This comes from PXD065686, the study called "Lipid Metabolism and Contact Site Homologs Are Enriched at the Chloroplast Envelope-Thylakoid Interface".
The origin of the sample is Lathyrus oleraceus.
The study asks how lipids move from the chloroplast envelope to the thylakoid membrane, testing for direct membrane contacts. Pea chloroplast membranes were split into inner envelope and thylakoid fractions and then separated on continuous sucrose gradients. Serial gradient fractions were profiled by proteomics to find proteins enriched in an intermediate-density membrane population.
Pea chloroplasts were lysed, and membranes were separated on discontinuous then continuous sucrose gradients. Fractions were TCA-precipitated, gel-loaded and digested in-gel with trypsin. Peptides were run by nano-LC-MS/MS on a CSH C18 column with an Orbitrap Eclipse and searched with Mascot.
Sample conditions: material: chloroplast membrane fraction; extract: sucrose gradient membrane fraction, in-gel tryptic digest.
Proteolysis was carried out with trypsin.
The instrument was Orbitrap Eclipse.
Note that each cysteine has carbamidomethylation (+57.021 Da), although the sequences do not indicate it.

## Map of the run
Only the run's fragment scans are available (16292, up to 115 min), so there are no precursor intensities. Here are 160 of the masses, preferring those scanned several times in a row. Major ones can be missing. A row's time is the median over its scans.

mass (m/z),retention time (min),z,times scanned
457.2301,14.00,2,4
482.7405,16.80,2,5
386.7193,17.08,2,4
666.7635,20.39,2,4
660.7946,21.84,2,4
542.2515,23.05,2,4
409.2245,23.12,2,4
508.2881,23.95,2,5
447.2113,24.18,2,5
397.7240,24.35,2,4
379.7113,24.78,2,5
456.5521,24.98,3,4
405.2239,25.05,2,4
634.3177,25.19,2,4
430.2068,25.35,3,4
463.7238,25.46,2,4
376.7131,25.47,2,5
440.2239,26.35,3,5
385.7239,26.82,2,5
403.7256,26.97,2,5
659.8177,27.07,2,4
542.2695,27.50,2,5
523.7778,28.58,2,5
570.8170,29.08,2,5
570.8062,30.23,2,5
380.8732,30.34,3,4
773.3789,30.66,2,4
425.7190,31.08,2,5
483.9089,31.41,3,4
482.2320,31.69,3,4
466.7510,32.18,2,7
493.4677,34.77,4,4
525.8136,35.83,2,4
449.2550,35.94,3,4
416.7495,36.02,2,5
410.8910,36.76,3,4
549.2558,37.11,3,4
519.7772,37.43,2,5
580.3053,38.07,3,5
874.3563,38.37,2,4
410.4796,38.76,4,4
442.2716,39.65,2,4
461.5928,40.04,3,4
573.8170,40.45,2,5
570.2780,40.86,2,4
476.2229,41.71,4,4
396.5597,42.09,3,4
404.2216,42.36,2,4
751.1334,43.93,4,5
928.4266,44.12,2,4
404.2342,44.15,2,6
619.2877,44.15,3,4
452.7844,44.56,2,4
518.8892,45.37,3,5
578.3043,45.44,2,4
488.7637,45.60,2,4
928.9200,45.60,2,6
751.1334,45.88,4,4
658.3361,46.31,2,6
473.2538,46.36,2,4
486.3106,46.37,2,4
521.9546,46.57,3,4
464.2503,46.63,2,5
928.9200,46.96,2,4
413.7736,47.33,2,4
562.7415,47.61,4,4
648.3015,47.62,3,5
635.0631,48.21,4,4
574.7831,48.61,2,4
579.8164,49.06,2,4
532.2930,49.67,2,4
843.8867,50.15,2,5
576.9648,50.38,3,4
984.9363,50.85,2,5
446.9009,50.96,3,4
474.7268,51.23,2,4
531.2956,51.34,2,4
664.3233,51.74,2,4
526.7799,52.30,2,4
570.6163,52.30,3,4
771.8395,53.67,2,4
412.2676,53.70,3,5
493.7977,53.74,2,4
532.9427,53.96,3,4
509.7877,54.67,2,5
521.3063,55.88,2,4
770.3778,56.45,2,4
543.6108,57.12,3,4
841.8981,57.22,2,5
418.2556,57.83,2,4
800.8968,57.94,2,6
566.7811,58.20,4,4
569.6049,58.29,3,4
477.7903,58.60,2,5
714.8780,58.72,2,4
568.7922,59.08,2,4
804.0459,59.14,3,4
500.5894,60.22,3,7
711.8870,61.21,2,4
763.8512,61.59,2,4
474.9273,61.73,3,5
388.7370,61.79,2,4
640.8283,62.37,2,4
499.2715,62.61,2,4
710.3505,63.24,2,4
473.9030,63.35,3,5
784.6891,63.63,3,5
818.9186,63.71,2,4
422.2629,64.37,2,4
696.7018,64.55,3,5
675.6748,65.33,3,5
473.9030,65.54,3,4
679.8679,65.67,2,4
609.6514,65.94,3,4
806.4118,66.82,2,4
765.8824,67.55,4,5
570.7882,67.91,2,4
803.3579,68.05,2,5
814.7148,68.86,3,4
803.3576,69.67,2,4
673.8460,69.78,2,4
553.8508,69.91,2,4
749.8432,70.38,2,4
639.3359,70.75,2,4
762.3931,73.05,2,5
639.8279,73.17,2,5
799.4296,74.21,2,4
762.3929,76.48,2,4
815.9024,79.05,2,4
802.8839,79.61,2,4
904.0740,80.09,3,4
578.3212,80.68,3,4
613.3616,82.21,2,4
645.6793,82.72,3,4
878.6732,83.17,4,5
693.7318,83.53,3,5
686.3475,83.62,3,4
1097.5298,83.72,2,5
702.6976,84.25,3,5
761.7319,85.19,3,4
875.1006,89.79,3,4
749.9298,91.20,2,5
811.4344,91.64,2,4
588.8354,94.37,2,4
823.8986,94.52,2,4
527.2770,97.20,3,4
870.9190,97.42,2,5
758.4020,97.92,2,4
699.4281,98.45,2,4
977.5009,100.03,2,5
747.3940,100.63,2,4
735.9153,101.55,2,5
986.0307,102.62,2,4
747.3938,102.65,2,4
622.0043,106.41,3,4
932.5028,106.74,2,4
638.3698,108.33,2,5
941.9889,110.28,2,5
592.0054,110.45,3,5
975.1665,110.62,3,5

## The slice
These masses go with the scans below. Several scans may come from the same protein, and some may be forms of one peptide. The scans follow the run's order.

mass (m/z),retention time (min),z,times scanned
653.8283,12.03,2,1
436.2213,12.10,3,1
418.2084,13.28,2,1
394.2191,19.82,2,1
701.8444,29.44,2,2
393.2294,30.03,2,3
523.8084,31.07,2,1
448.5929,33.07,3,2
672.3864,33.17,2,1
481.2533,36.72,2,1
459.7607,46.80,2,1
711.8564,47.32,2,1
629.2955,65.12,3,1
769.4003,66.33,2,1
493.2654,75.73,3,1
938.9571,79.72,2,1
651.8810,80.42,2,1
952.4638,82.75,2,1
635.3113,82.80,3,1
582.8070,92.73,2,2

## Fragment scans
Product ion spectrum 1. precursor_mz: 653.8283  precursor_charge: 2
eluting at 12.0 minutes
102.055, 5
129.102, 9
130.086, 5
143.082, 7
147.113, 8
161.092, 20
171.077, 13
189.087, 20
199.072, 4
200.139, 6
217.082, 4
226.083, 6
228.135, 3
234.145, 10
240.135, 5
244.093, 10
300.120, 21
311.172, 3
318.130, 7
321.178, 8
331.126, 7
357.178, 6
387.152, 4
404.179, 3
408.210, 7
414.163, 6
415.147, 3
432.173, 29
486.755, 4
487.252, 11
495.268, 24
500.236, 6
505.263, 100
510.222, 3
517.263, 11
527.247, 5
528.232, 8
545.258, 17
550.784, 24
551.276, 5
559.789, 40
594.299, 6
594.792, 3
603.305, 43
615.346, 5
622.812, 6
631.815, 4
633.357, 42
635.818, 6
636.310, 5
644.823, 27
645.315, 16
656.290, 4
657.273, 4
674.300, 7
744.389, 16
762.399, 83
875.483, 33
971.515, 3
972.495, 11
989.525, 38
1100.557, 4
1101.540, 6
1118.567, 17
Labelled peaks: y1 +K = 147.11, y2 +S = 234.15, y3 +S = 321.18, y4 +S = 408.21, y5 +P = 505.26, y6 +K = 633.36, y7 +E = 762.40, y8 +I = 875.48, y9 +N = 989.53, y9++ = 495.27, y10 +E = 1118.57, y10++ = 559.79, y11++ +S = 603.31, b2 +TS = 189.09, b3 +E = 318.13, b4 +N = 432.17, b5 +I = 545.26, b6 +E = 674.30, y1-H2O = 129.10, y1-NH3 = 130.09, y5-H2O = 487.25, y6-H2O = 615.35, y7-H2O = 744.39, y9-H2O = 971.52, y9-NH3 = 972.50, y9-NH3++ = 486.76, y10-H2O = 1100.56, y10-NH3 = 1101.54, y10-H2O++ = 550.78, y10-NH3++ = 551.28, y11-H2O++ = 594.30, y11-NH3++ = 594.79, b2-H2O = 171.08, b3-H2O = 300.12, b4-H2O = 414.16, b4-NH3 = 415.15, b5-H2O = 527.25, b5-NH3 = 528.23, b6-H2O = 656.29, b6-NH3 = 657.27, a2 = 161.09, a4 = 404.18, a5 = 517.26, p-H2O++ = 644.82, p-NH3++ = 645.32, internal SE-H2O = 199.07, internal NI-CO = 200.14, internal SE = 217.08, internal EN-H2O = 226.08, internal NI = 228.14, internal EN = 244.09, internal SEN = 331.13, internal ENI = 357.18, immonium E = 102.06
First choice: TSENIEKPSSSK [99%]

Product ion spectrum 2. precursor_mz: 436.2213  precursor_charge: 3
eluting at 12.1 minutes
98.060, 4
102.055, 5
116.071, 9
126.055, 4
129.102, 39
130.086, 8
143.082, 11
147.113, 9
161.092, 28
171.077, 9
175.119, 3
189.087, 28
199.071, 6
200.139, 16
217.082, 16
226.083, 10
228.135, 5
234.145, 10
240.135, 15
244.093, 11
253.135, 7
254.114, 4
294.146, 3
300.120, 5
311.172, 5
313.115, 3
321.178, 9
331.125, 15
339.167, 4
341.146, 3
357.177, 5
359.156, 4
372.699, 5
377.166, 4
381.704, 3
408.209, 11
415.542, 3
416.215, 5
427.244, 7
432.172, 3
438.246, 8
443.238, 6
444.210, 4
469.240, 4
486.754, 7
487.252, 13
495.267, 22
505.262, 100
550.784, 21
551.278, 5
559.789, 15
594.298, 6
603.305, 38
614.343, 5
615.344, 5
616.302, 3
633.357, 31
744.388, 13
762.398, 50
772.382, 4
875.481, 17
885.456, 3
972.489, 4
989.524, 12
The same neutral mass as scan 1, in a different charge state and at about the same time. Shared peaks include that scan's y5, y6, y7, y8, y9, y9++, y10++ and y11++.
Labelled peaks: y1 +K = 147.11, y2 +S = 234.15, y3 +S = 321.18, y3++ = 161.09, y4 +S = 408.21, y5 +P = 505.26, y5++ = 253.14, y6 +K = 633.36, y7 +E = 762.40, y7++ = 381.70, y8 +I = 875.48, y8++ = 438.25, y9 +N = 989.52, y9++ = 495.27, y10++ +E = 559.79, y11++ +S = 603.31, b2 +TS = 189.09, b4 +EN = 432.17, y1-H2O = 129.10, y1-NH3 = 130.09, y5-H2O = 487.25, y6-H2O = 615.34, y7-H2O = 744.39, y7-H2O++ = 372.70, y9-NH3++ = 486.75, y10-H2O++ = 550.78, y10-NH3++ = 551.28, y11-H2O++ = 594.30, b2-H2O = 171.08, b3-H2O = 300.12, internal SE-H2O = 199.07, internal NI-CO = 200.14, internal SE = 217.08, internal EN-H2O = 226.08, internal NI = 228.14, internal EN = 244.09, internal SEN-H2O = 313.12, internal SEN = 331.13, internal ENI-H2O = 339.17, internal ENI = 357.18, internal PSSS = 359.16, internal SENI = 444.21, immonium E = 102.06
First choice: TSENIEKPSSSK [99%]

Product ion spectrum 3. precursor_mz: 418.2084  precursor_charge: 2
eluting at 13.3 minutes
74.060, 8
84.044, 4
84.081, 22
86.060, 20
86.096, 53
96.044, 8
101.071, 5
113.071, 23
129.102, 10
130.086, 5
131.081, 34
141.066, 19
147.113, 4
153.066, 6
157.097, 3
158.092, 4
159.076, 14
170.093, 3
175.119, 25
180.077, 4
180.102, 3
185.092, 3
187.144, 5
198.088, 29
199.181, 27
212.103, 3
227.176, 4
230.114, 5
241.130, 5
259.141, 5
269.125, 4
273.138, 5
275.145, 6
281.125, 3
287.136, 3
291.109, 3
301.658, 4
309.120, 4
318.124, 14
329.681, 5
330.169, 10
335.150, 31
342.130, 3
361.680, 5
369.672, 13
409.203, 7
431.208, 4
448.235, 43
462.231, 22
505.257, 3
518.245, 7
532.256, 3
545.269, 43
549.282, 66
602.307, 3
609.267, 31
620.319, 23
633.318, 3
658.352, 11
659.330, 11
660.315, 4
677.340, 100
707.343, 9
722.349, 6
Labelled peaks: y1 +R = 175.12, y2 +C = 335.15, y3 +L = 448.24, y4 +T = 549.28, y4++ = 275.15, y5 +A = 620.32, y6 +G = 677.34, b2 +GT = 159.08, b4 +GA = 287.14, y1-NH3 = 158.09, y2-NH3 = 318.12, y3-NH3 = 431.21, y4-NH3 = 532.26, y5-H2O = 602.31, y5-H2O++ = 301.66, y6-H2O = 659.33, y6-NH3 = 660.32, y6-H2O++ = 330.17, b2-H2O = 141.07, b3-H2O = 198.09, b4-H2O = 269.13, a2 = 131.08, a4 = 259.14, p-H2O++ = 409.20, internal TGA-H2O = 212.10, internal TGA = 230.11, immonium T = 74.06, immonium L/I = 86.10
First choice: GTGATLCR [99%]

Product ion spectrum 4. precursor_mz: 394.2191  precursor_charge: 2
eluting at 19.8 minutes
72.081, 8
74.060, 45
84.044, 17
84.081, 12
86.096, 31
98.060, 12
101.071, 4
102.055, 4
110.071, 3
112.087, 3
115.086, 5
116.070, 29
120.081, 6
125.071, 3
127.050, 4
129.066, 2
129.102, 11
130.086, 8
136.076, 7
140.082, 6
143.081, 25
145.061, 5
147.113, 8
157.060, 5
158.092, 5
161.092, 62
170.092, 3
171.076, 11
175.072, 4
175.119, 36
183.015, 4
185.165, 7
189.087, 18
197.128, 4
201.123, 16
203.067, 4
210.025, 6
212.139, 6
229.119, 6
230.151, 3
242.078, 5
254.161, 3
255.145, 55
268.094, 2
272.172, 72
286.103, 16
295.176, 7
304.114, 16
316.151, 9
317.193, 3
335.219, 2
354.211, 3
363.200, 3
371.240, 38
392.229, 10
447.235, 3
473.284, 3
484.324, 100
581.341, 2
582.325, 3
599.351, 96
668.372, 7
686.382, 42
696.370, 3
Labelled peaks: y1 +R = 175.12, y2 +P = 272.17, y3 +V = 371.24, y4 +L = 484.32, y5 +D = 599.35, y6 +S = 686.38, b2 +TS = 189.09, b3 +D = 304.11, y1-NH3 = 158.09, y2-H2O = 254.16, y2-NH3 = 255.15, y3-NH3 = 354.21, y5-H2O = 581.34, y5-NH3 = 582.33, y6-H2O = 668.37, b2-H2O = 171.08, b3-H2O = 286.10, a1 = 74.06, a2 = 161.09, internal SD-CO = 175.07, internal VP = 197.13, internal DL-CO = 201.12, internal SD = 203.07, internal DL = 229.12, internal SDL = 316.15, immonium V = 72.08, immonium L/I = 86.10, immonium R-NH3 = 112.09
First choice: TSDLVPR [99%]

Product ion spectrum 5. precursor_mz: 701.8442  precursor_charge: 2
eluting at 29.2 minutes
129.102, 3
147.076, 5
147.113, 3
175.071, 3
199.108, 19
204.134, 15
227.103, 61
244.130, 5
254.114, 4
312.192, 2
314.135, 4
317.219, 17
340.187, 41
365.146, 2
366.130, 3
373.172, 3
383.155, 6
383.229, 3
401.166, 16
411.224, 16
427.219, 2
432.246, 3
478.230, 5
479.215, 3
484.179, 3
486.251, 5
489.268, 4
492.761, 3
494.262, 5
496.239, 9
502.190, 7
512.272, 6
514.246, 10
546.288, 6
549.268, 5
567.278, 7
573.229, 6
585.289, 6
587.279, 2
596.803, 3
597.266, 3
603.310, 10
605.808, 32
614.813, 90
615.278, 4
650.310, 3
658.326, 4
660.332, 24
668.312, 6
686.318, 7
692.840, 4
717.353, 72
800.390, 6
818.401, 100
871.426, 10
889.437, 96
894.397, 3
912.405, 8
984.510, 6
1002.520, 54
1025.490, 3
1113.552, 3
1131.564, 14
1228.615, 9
Labelled peaks: y1 +K = 147.11, y2 +G = 204.13, y3 +I = 317.22, y4 +D = 432.25, y5 +G = 489.27, y6 +G = 546.29, y7 +G = 603.31, y8 +G = 660.33, y9 +G = 717.35, y10 +T = 818.40, y11 +A = 889.44, y12 +L = 1002.52, y13 +E = 1131.56, y14 +P = 1228.62, y14++ = 614.81, y15++ +S = 658.33, b2 +SS = 175.07, b4 +PE = 401.17, b5 +L = 514.25, b6 +A = 585.29, y1-H2O = 129.10, y11-H2O = 871.43, y12-H2O = 984.51, y12-H2O++ = 492.76, y13-H2O = 1113.55, y14-H2O++ = 605.81, b3-H2O = 254.11, b4-H2O = 383.16, b5-H2O = 496.24, b6-H2O = 567.28, a2 = 147.08, a3 = 244.13, a4 = 373.17, p-H2O++ = 692.84, internal PE-CO = 199.11, internal PE = 227.10, internal SPE = 314.14, internal PEL = 340.19, internal PELA = 411.22, internal SPEL = 427.22, internal PELAT = 512.27
First choice: SSPELATGGGGGDIGK [99%]

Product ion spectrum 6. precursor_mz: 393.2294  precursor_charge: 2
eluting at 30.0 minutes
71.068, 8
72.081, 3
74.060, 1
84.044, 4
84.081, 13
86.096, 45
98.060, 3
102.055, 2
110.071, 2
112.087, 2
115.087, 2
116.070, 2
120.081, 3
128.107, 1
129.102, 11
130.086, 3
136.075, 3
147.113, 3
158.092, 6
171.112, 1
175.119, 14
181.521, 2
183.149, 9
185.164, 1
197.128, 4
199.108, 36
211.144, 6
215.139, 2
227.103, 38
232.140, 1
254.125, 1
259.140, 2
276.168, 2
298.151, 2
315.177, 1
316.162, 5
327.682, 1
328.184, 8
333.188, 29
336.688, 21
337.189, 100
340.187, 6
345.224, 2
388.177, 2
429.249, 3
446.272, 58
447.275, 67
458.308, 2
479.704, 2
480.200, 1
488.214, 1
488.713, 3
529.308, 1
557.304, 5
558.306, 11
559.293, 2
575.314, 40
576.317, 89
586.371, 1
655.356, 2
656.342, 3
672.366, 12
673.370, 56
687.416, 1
Labelled peaks: y1 +R = 175.12, y2 +T = 276.17, y3 +G = 333.19, y4 +I = 446.27, y5 +E = 575.31, y6 +P = 672.37, y6++ = 336.69, b2 +LP = 211.14, b3 +E = 340.19, y1-NH3 = 158.09, y2-NH3 = 259.14, y3-H2O = 315.18, y3-NH3 = 316.16, y4-NH3 = 429.25, y5-H2O = 557.30, y6-H2O++ = 327.68, a2 = 183.15, immonium T = 74.06, immonium E-H2O = 84.04, immonium L/I = 86.10, immonium E = 102.06, immonium R-NH3 = 112.09
First choice: LPEIGTR [99%]

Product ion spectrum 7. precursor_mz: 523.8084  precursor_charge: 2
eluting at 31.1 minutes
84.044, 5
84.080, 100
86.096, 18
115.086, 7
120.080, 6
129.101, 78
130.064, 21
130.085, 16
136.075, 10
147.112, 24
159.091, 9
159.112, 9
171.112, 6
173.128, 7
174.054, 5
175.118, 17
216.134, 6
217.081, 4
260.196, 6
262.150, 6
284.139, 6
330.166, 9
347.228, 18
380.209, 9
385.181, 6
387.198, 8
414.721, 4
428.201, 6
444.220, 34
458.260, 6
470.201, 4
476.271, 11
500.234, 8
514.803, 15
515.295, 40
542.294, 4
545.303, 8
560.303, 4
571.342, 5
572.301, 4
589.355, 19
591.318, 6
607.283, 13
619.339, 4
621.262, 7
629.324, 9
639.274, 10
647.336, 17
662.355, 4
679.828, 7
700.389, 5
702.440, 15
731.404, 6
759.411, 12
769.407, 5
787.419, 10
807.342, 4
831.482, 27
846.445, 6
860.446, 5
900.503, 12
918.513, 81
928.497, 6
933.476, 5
Labelled peaks: y1 +K = 147.11, y2 +L = 260.20, y3 +S = 347.23, y4 +E = 476.27, y5 +L = 589.36, y6 +I = 702.44, y7 +E = 831.48, y8 +S = 918.51, b2 +KS = 216.13, b4 +EI = 458.26, b5 +L = 571.34, b6 +E = 700.39, b7 +S = 787.42, b8 +L = 900.50, y1-H2O = 129.10, y1-NH3 = 130.09, b7-H2O = 769.41, p-H2O++ = 514.80, p-NH3++ = 515.30, internal SEI = 330.17, immonium E-H2O = 84.04, immonium K-NH3 = 84.08, immonium L/I = 86.10
First choice: KSEILESLK [99%]

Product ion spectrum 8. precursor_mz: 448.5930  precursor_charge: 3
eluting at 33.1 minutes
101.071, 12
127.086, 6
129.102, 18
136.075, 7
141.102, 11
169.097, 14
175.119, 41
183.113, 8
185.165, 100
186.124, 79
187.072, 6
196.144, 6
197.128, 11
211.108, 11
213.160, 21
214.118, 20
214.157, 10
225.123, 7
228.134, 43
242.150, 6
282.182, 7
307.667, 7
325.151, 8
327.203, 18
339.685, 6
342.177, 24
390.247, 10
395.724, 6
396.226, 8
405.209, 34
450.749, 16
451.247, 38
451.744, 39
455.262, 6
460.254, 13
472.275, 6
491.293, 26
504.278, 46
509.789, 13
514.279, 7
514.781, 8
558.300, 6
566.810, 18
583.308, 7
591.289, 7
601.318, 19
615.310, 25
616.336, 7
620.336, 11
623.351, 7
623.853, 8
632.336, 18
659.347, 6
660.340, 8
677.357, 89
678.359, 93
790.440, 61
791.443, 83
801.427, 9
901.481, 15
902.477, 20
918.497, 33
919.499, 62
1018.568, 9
Labelled peaks: y1 +R = 175.12, y3 +SK = 390.25, y4 +T = 491.29, y5 +E = 620.34, y6 +G = 677.36, y7 +L = 790.44, y7++ = 395.72, y8 +Q = 918.50, b2 +VL = 213.16, b3 +N = 327.20, y6-H2O = 659.35, y8-NH3 = 901.48, y8-H2O++ = 450.75, a2 = 185.17, internal NVQ = 342.18, internal LNVQ = 455.26, immonium Q = 101.07
First choice: VLNVQLGETSKR [99%]
Probable co-eluting peptide: TKEIELQVTER, 3+, precursor 449.25. Ions: y3 = 405.21, b4 = 472.28, y4 = 504.28, b5 = 601.32, y5 = 632.34

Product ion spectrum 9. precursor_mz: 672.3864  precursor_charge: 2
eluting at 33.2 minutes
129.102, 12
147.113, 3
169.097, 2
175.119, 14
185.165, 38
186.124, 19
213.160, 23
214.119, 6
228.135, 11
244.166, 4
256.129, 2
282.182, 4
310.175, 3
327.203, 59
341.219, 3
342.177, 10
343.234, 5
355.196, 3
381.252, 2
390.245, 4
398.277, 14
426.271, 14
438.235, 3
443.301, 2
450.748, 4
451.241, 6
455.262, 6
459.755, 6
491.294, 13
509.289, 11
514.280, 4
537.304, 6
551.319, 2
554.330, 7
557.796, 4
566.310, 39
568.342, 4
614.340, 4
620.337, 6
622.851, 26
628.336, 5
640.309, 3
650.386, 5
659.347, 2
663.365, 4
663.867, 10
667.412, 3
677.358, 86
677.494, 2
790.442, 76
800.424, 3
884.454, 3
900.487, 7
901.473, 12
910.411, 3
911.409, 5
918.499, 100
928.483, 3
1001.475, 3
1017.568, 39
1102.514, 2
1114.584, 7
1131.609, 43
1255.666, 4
Same neutral mass as scan 8, at another charge and at about the same time. Recurring here: that scan's b3, y1, y3, y4, y5, y6, y7 and y8.
Labelled peaks: y1 +R = 175.12, y3 +SK = 390.25, y4 +T = 491.29, y5 +E = 620.34, y6 +G = 677.36, y7 +L = 790.44, y8 +Q = 918.50, y8++ = 459.76, y9 +V = 1017.57, y9++ = 509.29, y10 +N = 1131.61, y10++ = 566.31, y11++ +L = 622.85, b2 +VL = 213.16, b3 +N = 327.20, b4 +V = 426.27, b5 +Q = 554.33, b6 +L = 667.41, y6-H2O = 659.35, y8-H2O = 900.49, y8-NH3 = 901.47, y8-H2O++ = 450.75, y8-NH3++ = 451.24, y10-NH3 = 1114.58, y10-NH3++ = 557.80, y11-NH3++ = 614.34, b3-NH3 = 310.18, b5-NH3 = 537.30, b6-NH3 = 650.39, a2 = 185.17, a4 = 398.28, p-NH3++ = 663.87, internal NV-CO = 186.12, internal NV = 214.12, internal LN = 228.14, internal VQL = 341.22, internal NVQ = 342.18, internal LNVQ = 455.26
First choice: VLNVQLGETSKR [99%]

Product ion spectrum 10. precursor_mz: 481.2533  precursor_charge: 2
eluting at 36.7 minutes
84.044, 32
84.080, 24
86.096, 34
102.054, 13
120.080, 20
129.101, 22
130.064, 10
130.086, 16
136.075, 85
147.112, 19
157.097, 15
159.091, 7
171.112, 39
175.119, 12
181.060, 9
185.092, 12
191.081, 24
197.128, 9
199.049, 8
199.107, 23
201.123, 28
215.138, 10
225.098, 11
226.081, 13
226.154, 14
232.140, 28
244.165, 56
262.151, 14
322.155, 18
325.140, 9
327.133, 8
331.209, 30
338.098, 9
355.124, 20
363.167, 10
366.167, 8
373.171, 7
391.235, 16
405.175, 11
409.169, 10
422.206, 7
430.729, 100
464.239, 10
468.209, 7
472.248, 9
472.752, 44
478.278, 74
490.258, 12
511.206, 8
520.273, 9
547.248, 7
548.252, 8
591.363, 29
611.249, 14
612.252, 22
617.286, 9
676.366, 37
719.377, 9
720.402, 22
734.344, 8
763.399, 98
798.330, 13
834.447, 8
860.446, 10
Labelled peaks: y1 +K = 147.11, y2 +P = 244.17, y3 +F = 391.24, y4 +E = 520.27, y6 +GV = 676.37, y7 +S = 763.40, y8 +P = 860.45, y8++ = 430.73, b2 +TP = 199.11, y1-H2O = 129.10, y1-NH3 = 130.09, y2-H2O = 226.15, a2 = 171.11, p-H2O++ = 472.25, internal SGVE = 373.17, immonium E-H2O = 84.04, immonium K-NH3 = 84.08, immonium E = 102.05, immonium F = 120.08
First choice: TPSGVEFPK [99%]
Probable co-eluting peptide: QNELFVGR, 2+, precursor 481.76. Ions: y1 = 175.12, y2 = 232.14, y3 = 331.21, y4 = 478.28, y5 = 591.36, y6 = 720.40, y7 = 834.45

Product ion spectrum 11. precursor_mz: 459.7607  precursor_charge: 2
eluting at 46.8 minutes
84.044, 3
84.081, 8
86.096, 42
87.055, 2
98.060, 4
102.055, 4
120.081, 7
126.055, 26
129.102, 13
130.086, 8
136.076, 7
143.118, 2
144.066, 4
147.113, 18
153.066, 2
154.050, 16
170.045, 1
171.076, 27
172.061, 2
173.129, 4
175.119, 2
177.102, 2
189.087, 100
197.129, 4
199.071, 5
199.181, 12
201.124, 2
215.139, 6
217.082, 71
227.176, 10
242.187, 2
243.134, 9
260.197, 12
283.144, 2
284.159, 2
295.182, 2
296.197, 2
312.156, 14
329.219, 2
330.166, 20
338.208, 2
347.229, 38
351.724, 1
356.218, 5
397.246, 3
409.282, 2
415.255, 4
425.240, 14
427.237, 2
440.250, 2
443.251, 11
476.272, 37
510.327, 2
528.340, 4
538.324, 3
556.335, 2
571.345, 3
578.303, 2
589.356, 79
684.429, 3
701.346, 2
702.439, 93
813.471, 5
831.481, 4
Relative to scan 7, the neutral mass is about 128.10 Da lighter. The peaks in common include scan 7's y1, y2, y3, y4, y5, y6 and y7. Moved by the same mass: scan 7's b4 to 330.17 (b3 here), b5 to 443.25 (b4 here).
Labelled peaks: y1 +K = 147.11, y2 +L = 260.20, y3 +S = 347.23, y4 +E = 476.27, y5 +L = 589.36, y5++ = 295.18, y6 +I = 702.44, y6++ = 351.72, y7 +E = 831.48, b2 +SE = 217.08, b3 +I = 330.17, b4 +L = 443.25, y1-H2O = 129.10, y1-NH3 = 130.09, y2-H2O = 242.19, y3-H2O = 329.22, y5-H2O = 571.35, y6-H2O = 684.43, y7-H2O = 813.47, b2-H2O = 199.07, b3-H2O = 312.16, b4-H2O = 425.24, a2 = 189.09, a4 = 415.26, internal SL-CO = 173.13, internal IL-CO = 199.18, internal SL = 201.12, internal EI-CO = 215.14, internal IL = 227.18, internal EI = 243.13, internal EIL-H2O = 338.21, internal EIL = 356.22, immonium E-H2O = 84.04, immonium K-NH3 = 84.08, immonium L/I = 86.10, immonium E = 102.06
First choice: SEILESLK [99%]

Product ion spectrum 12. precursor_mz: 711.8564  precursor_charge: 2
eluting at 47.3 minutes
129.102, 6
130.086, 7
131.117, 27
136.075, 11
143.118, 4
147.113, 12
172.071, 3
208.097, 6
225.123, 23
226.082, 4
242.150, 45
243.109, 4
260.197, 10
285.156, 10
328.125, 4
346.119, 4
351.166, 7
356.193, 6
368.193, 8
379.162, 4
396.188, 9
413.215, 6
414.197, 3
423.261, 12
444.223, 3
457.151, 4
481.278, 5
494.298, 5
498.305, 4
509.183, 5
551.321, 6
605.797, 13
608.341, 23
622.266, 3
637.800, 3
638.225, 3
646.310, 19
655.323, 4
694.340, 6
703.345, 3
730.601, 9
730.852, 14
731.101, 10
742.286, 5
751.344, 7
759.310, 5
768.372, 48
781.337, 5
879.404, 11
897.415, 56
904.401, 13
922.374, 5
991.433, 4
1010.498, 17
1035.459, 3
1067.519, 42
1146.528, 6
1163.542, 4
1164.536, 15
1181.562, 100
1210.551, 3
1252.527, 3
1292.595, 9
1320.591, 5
Labelled peaks: y1 +K = 147.11, y2 +I = 260.20, y3 +Y = 423.26, y4 +A = 494.30, y5 +G = 551.32, y6 +G = 608.34, y7 +C = 768.37, y8 +E = 897.42, y9 +L = 1010.50, y10 +G = 1067.52, y11 +N = 1181.56, b2 +LQ = 242.15, b3 +N = 356.19, b4 +G = 413.22, y1-H2O = 129.10, y1-NH3 = 130.09, y7-NH3 = 751.34, y8-H2O = 879.40, y11-H2O = 1163.54, y11-NH3 = 1164.54, y12-NH3 = 1292.60, y12-H2O++ = 646.31, b2-NH3 = 225.12, b4-NH3 = 396.19, p-NH3++ = 703.35, internal NG = 172.07, internal QN = 243.11, internal NGL = 285.16, internal CGGA = 346.12, internal NGLE = 414.20, immonium Y = 136.08
First choice: LQNGLECGGAYIK [99%]

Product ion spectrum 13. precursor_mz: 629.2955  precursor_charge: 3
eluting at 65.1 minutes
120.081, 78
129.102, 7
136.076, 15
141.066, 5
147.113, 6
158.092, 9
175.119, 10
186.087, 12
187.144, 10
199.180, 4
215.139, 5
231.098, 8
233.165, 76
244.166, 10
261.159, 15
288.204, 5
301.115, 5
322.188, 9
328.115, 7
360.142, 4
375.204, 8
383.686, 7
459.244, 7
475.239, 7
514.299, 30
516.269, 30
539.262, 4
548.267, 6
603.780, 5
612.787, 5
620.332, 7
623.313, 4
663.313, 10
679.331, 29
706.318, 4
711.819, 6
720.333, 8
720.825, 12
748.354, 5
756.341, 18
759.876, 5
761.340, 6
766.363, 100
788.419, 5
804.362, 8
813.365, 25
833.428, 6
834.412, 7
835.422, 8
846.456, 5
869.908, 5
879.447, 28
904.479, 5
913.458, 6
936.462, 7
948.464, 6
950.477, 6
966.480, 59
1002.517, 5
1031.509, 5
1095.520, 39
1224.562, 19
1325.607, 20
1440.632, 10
Labelled peaks: y1 +R = 175.12, y2 +F = 322.19, y3 +H = 459.24, y4 +G = 516.27, y5 +Y = 679.33, y6 +S = 766.36, y6++ = 383.69, y7 +I = 879.45, y8 +S = 966.48, y9 +E = 1095.52, y9++ = 548.27, y10 +E = 1224.56, y10++ = 612.79, y11 +T = 1325.61, y11++ = 663.31, y12 +D = 1440.63, y12++ = 720.83, y13++ +A = 756.34, y14++ +N = 813.37, y15++ +L = 869.91, b2 +FL = 261.16, b3 +N = 375.20, y1-NH3 = 158.09, y6-H2O = 748.35, y8-H2O = 948.46, y9-H2O++ = 539.26, y10-H2O++ = 603.78, y12-H2O++ = 711.82, y14-H2O++ = 804.36, a2 = 233.17, internal NA = 186.09, internal TE = 231.10, internal NAD = 301.12, internal TEE = 360.14, immonium F = 120.08, immonium Y = 136.08
First choice: FLNADTEESISYGHFR [99%]

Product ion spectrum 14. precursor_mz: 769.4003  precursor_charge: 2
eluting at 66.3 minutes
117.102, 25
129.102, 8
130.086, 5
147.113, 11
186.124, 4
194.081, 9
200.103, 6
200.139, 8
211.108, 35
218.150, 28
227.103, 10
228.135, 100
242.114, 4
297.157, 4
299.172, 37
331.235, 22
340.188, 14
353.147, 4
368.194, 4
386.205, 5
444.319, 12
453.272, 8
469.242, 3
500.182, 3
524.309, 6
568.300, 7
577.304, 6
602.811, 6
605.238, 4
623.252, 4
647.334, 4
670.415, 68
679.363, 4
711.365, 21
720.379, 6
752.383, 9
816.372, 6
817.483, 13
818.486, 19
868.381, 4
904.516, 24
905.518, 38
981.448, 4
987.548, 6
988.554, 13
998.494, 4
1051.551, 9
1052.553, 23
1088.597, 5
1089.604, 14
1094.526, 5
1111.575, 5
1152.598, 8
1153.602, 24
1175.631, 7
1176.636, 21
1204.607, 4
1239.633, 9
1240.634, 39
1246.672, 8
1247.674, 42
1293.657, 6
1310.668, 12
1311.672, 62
Labelled peaks: y1 +K = 147.11, y2 +A = 218.15, y3 +I = 331.24, y4 +I = 444.32, y6 +PE = 670.42, y7 +F = 817.48, y8 +S = 904.52, y9 +M[Oxidation] = 1051.55, y10 +T = 1152.60, y11 +S = 1239.63, y12 +A = 1310.67, b2 +VQ = 228.14, b3 +A = 299.17, b4 +S = 386.21, b8 = 868.38, y1-H2O = 129.10, y1-NH3 = 130.09, y9-CH4SO = 987.55, y10-CH4SO = 1088.60, y11-CH4SO = 1175.63, y12-CH4SO = 1246.67, b2-NH3 = 211.11, b4-H2O = 368.19, b5-H2O = 469.24, a2 = 200.14, internal QA = 200.10, internal PE = 227.10, internal PEI = 340.19, internal PEII = 453.27, internal PEIIA = 524.31
First choice: VQASTM[Oxidation]SFPEIIAK [99%]

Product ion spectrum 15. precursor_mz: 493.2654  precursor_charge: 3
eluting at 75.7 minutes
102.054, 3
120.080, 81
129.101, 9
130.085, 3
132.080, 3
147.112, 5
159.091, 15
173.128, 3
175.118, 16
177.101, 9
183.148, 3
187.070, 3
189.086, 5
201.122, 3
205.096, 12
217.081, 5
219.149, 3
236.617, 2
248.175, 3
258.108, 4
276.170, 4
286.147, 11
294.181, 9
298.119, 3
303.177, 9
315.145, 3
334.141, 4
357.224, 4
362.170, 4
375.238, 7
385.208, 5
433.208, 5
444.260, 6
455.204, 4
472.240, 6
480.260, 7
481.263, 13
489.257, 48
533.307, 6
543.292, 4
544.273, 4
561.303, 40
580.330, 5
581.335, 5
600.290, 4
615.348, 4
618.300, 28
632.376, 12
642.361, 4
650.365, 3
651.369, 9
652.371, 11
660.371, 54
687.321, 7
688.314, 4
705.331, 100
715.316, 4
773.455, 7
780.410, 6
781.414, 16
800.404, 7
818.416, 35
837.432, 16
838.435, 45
Labelled peaks: y1 +R = 175.12, y2 +Q = 303.18, y3 +W = 489.26, y4 +E = 618.30, y5 +S = 705.33, y6 +L = 818.42, b2 +KF = 276.17, b3 +V = 375.24, b5 +DA = 561.30, b6 +V = 660.37, b7 +L = 773.46, y3-NH3++ = 236.62, y4-H2O = 600.29, y5-H2O = 687.32, y6-H2O = 800.40, b5-H2O = 543.29, b5-NH3 = 544.27, b6-H2O = 642.36, a2 = 248.18, a5 = 533.31, a6 = 632.38, internal LS-CO = 173.13, internal DA = 187.07, internal SE-CO = 189.09, internal LS = 201.12, internal SE = 217.08, internal WQ = 315.15, internal FVD = 362.17, internal VDAV = 385.21, internal FVDA = 433.21, immonium E = 102.05, immonium F = 120.08, immonium W = 159.09
First choice: KFVDAVLSEWQR [99%]

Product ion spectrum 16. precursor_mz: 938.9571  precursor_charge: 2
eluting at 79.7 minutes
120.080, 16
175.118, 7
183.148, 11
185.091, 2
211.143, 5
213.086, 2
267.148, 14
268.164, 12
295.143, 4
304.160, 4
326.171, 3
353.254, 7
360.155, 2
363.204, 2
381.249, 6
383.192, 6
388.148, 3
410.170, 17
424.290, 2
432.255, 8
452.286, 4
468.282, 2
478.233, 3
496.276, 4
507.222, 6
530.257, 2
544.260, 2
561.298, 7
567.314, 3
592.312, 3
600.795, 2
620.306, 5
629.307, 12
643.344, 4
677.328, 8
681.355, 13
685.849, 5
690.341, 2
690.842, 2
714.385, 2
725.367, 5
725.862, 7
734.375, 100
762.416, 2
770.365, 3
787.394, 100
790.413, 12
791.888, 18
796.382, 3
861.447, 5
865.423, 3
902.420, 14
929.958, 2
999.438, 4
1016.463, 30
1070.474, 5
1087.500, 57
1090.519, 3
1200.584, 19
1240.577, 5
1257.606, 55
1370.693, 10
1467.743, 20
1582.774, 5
Labelled peaks: y1 +R = 175.12, y2 +E = 304.16, y3 +K = 432.26, y4 +E = 561.30, y5 +E = 690.34, y6 +P = 787.39, y7 +D = 902.42, y8 +N = 1016.46, y9 +A = 1087.50, y10 +L = 1200.58, y10++ = 600.80, y11 +G = 1257.61, y11++ = 629.31, y12 +L = 1370.69, y12++ = 685.85, y13 +P = 1467.74, y13++ = 734.38, y14 +D = 1582.77, y14++ = 791.89, y15++ +F = 865.42, b2 +FF = 295.14, b3 +D = 410.17, b4 +P = 507.22, b5 +L = 620.31, b6 +G = 677.33, b7 +L = 790.41, b8 +A = 861.45, b10 +ND = 1090.52, y6-NH3 = 770.37, y8-NH3 = 999.44, y9-NH3 = 1070.47, y11-NH3 = 1240.58, y13-H2O++ = 725.37, y13-NH3++ = 725.86, a2 = 267.15, a5 = 592.31, a7 = 762.42, p-H2O++ = 929.96, internal PL-CO = 183.15, internal DP-CO = 185.09, internal PL = 211.14, internal DP = 213.09, internal PLG = 268.16, internal DPL = 326.17, internal FDP = 360.16, internal PLGL = 381.25, internal DPLG = 383.19, internal PLGLA = 452.29, immonium F = 120.08
First choice: FFDPLGLANDPEEKER [99%]

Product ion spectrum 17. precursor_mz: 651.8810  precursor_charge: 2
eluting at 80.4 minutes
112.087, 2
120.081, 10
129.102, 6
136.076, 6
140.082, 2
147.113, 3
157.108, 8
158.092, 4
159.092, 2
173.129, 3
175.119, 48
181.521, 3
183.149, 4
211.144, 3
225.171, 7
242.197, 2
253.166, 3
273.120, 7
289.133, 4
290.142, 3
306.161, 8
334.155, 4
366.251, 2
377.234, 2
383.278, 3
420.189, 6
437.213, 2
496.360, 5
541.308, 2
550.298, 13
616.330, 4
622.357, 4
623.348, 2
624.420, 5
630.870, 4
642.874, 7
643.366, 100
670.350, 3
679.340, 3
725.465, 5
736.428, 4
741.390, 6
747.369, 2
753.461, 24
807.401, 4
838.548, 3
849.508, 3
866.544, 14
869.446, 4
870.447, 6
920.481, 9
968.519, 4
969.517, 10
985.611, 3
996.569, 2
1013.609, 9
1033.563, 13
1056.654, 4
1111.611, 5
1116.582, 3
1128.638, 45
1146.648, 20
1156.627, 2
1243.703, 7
Labelled peaks: y1 +R = 175.12, y2 +D = 290.14, y3 +F = 437.21, y4 +L = 550.30, y5 +E = 679.34, y6 +Q = 807.40, y7 +L = 920.48, y8 +I = 1033.56, y9 +I = 1146.65, b3 +RII = 383.28, b4 +L = 496.36, b5 +Q = 624.42, b6 +E = 753.46, b6++ = 377.23, b7 +L = 866.54, b8 +F = 1013.61, b9 +D = 1128.64, y1-H2O = 157.11, y1-NH3 = 158.09, y2-NH3 = 273.12, y3-NH3 = 420.19, b2-NH3 = 253.17, b3-NH3 = 366.25, b6-NH3 = 736.43, b7-NH3 = 849.51, b9-NH3 = 1111.61, a2 = 242.20, a6 = 725.47, a7 = 838.55, a8 = 985.61, p-H2O++ = 642.87, p-NH3++ = 643.37, immonium R-NH3 = 112.09, immonium F = 120.08
First choice: RIILQELFDR [99%]

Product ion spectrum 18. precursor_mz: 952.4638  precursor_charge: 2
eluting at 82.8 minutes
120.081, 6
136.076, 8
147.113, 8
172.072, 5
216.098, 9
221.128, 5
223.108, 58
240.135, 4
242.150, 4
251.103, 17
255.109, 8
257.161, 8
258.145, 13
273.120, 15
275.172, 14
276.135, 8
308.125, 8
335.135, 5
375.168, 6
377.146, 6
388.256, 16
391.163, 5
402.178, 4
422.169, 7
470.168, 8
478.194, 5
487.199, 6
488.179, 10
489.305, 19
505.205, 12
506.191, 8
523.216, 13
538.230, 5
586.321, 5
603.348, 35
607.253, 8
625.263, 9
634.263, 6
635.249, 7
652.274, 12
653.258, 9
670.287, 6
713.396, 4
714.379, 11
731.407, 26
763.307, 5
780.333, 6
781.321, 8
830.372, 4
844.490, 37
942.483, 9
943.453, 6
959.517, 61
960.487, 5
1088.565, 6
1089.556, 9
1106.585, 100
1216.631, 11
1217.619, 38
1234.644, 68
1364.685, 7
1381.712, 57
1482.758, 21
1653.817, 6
Labelled peaks: y1 +K = 147.11, y2 +Q = 275.17, y3 +L = 388.26, y4 +T = 489.31, y5 +N = 603.35, y6 +Q = 731.41, y7 +L = 844.49, y8 +D = 959.52, y9 +F = 1106.59, y10 +Q = 1234.64, y11 +F = 1381.71, y12 +T = 1482.76, y14 +GN = 1653.82, b2 +SY = 251.10, b3 +G = 308.13, b4 +N = 422.17, b5 +T = 523.22, b6 +F = 670.29, y2-H2O = 257.16, y2-NH3 = 258.15, y5-NH3 = 586.32, y6-H2O = 713.40, y6-NH3 = 714.38, y8-NH3 = 942.48, y9-NH3 = 1089.56, y10-H2O = 1216.63, y10-NH3 = 1217.62, y11-NH3 = 1364.69, b5-H2O = 505.21, b5-NH3 = 506.19, b6-H2O = 652.27, b6-NH3 = 653.26, b7-H2O = 780.33, b7-NH3 = 781.32, a2 = 223.11, p-H2O++ = 943.45, internal GN = 172.07, internal NT = 216.10, internal LQ = 242.15, internal GNT-H2O = 255.11, internal GNT = 273.12, internal FQ = 276.14, internal YGN = 335.14, internal QFD = 391.16, internal FQFD = 538.23, immonium F = 120.08, immonium Y = 136.08
First choice: SYGNTFQFDLQNTLQK [99%]

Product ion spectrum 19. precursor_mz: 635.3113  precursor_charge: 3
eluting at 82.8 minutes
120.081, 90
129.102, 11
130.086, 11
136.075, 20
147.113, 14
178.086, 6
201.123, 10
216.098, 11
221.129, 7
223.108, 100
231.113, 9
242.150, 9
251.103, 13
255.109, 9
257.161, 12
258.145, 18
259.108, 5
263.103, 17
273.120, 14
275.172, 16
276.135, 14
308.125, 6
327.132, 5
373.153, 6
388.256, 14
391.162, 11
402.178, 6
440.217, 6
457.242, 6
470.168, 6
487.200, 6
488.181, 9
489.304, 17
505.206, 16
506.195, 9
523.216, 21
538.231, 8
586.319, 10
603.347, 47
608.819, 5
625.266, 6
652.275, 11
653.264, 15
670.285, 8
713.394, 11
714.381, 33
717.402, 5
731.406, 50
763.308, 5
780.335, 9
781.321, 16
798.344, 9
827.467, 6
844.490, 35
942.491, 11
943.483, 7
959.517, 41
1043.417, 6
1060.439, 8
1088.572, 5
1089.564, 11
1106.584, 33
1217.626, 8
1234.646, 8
The same neutral mass as scan 18, at another charge and at about the same time. The peaks in common include that scan's y3, y4, y5, y6, y7, y8, y9 and y10.
Labelled peaks: y1 +K = 147.11, y2 +Q = 275.17, y3 +L = 388.26, y4 +T = 489.30, y5 +N = 603.35, y6 +Q = 731.41, y7 +L = 844.49, y8 +D = 959.52, y9 +F = 1106.58, y10 +Q = 1234.65, b2 +SY = 251.10, b3 +G = 308.13, b5 +NT = 523.22, b6 +F = 670.29, b7 +Q = 798.34, b9 +FD = 1060.44, y1-H2O = 129.10, y1-NH3 = 130.09, y2-H2O = 257.16, y2-NH3 = 258.15, y5-NH3 = 586.32, y6-H2O = 713.39, y6-NH3 = 714.38, y7-NH3 = 827.47, y8-NH3 = 942.49, y9-H2O = 1088.57, y9-NH3 = 1089.56, y10-NH3 = 1217.63, y10-H2O++ = 608.82, b5-H2O = 505.21, b6-H2O = 652.28, b6-NH3 = 653.26, b7-H2O = 780.34, b7-NH3 = 781.32, b9-NH3 = 1043.42, a2 = 223.11, internal NT = 216.10, internal LQ = 242.15, internal GNT-H2O = 255.11, internal FD = 263.10, internal GNT = 273.12, internal FQ = 276.14, internal QFD = 391.16, internal LQNT = 457.24, internal FQFD = 538.23, immonium F = 120.08, immonium Y = 136.08
First choice: SYGNTFQFDLQNTLQK [99%]

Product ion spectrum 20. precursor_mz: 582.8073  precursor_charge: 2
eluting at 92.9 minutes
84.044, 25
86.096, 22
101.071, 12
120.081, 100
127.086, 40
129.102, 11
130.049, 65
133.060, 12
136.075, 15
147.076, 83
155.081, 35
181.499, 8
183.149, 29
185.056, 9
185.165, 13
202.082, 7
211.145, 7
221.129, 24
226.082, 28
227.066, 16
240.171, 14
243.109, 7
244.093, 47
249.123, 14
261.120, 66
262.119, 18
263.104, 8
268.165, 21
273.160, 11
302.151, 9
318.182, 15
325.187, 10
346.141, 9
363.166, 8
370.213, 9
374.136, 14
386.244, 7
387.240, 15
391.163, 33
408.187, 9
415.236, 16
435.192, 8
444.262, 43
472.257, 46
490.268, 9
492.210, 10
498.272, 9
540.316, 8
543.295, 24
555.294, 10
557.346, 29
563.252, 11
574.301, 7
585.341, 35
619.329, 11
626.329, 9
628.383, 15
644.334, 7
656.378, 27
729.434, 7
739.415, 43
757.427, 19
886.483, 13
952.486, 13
Labelled peaks: y1 +Q = 147.08, y2 +N = 261.12, y3 +F = 408.19, b2 +GP = 155.08, b3 +I = 268.17, b4 +G = 325.19, b5 +F = 472.26, b6 +I = 585.34, b7 +A = 656.38, b8 +T = 757.43, y1-NH3 = 130.05, y2-H2O = 243.11, y2-NH3 = 244.09, y3-NH3 = 391.16, y4-NH3 = 492.21, y5-NH3 = 563.25, b8-H2O = 739.42, b9-H2O = 886.48, a2 = 127.09, a3 = 240.17, a5 = 444.26, a6 = 557.35, a7 = 628.38, a8 = 729.43, p-NH3++ = 574.30, internal PI-CO = 183.15, internal PI = 211.15, internal TF-CO = 221.13, internal TF = 249.12, internal FN = 262.12, internal IGF = 318.18, internal TFN = 363.17, internal PIGF = 415.24, immonium Q-NH3 = 84.04, immonium L/I = 86.10, immonium Q = 101.07, immonium F = 120.08
First choice: GPIGFIATFNQ [99%]

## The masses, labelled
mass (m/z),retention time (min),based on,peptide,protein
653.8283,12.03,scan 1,TSENIEKPSSSK,"Protein RETICULATA-RELATED 1, chloroplastic (A0A9D5ALS9)"
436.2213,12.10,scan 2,TSENIEKPSSSK,"Protein RETICULATA-RELATED 1, chloroplastic (A0A9D5ALS9)"
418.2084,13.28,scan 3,GTGATLCR,EF-hand domain-containing protein (A0A9D4WFK9)
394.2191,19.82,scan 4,TSDLVPR,4a-hydroxytetrahydrobiopterin dehydratase (A0A9D4W4U8)
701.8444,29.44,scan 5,SSPELATGGGGGDIGK,"Protein RETICULATA-RELATED 1, chloroplastic (A0A9D5ALS9)"
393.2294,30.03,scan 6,LPEIGTR,EF-hand domain-containing protein (A0A9D4WFK9)
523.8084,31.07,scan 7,KSEILESLK,EF-hand domain-containing protein (A0A9D4WFK9)
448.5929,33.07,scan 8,VLNVQLGETSKR,"Protein RETICULATA-RELATED 1, chloroplastic (A0A9D5ALS9)"
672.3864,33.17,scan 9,VLNVQLGETSKR,"Protein RETICULATA-RELATED 1, chloroplastic (A0A9D5ALS9)"
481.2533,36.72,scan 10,TPSGVEFPK,Uncharacterized protein (A0A9D5B4C4)
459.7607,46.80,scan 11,SEILESLK,EF-hand domain-containing protein (A0A9D4WFK9)
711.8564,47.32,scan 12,LQNGLECGGAYIK,Calnexin homolog (A0A9D4WNC7)
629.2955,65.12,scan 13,FLNADTEESISYGHFR,EF-hand domain-containing protein (A0A9D4WFK9)
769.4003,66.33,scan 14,VQASTM[Oxidation]SFPEIIAK,EF-hand domain-containing protein (A0A9D4WFK9)
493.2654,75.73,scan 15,KFVDAVLSEWQR,"Protein RETICULATA-RELATED 1, chloroplastic (A0A9D5ALS9)"
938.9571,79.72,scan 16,FFDPLGLANDPEEKER,"Chlorophyll a-b binding protein, chloroplastic (A0A9D5AGK9)"
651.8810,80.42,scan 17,RIILQELFDR,"Protein RETICULATA-RELATED 1, chloroplastic (A0A9D5ALS9)"
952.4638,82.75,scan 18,SYGNTFQFDLQNTLQK,"Protein RETICULATA-RELATED 1, chloroplastic (A0A9D5ALS9)"
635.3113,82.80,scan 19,SYGNTFQFDLQNTLQK,"Protein RETICULATA-RELATED 1, chloroplastic (A0A9D5ALS9)"
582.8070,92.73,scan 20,GPIGFIATFNQ,"Chlorophyll a-b binding protein, chloroplastic (A0A9D5AGK9)"

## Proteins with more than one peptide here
- Scans 1, 2, 5, 8, 9, 15, 17, 18 and 19: 6 peptides of Protein RETICULATA-RELATED 1, chloroplastic (KIW84_056920, A0A9D5ALS9). These scans cover residues 113-128, 166-187, 305-320, 432-443 and 466-477 of its 526 residues.
- Scans 3, 6, 7, 11, 13 and 14: 6 peptides of EF-hand domain-containing protein (KIW84_065015, A0A9D4WFK9). These scans cover residues 445-453, 470-485, 552-572 and 668-675 of its 799 residues.
- Scans 16 and 20: 2 peptides of Chlorophyll a-b binding protein, chloroplastic (KIW84_053733, A0A9D5AGK9). These scans cover residues 223-238 and 267-277 of its 277 residues.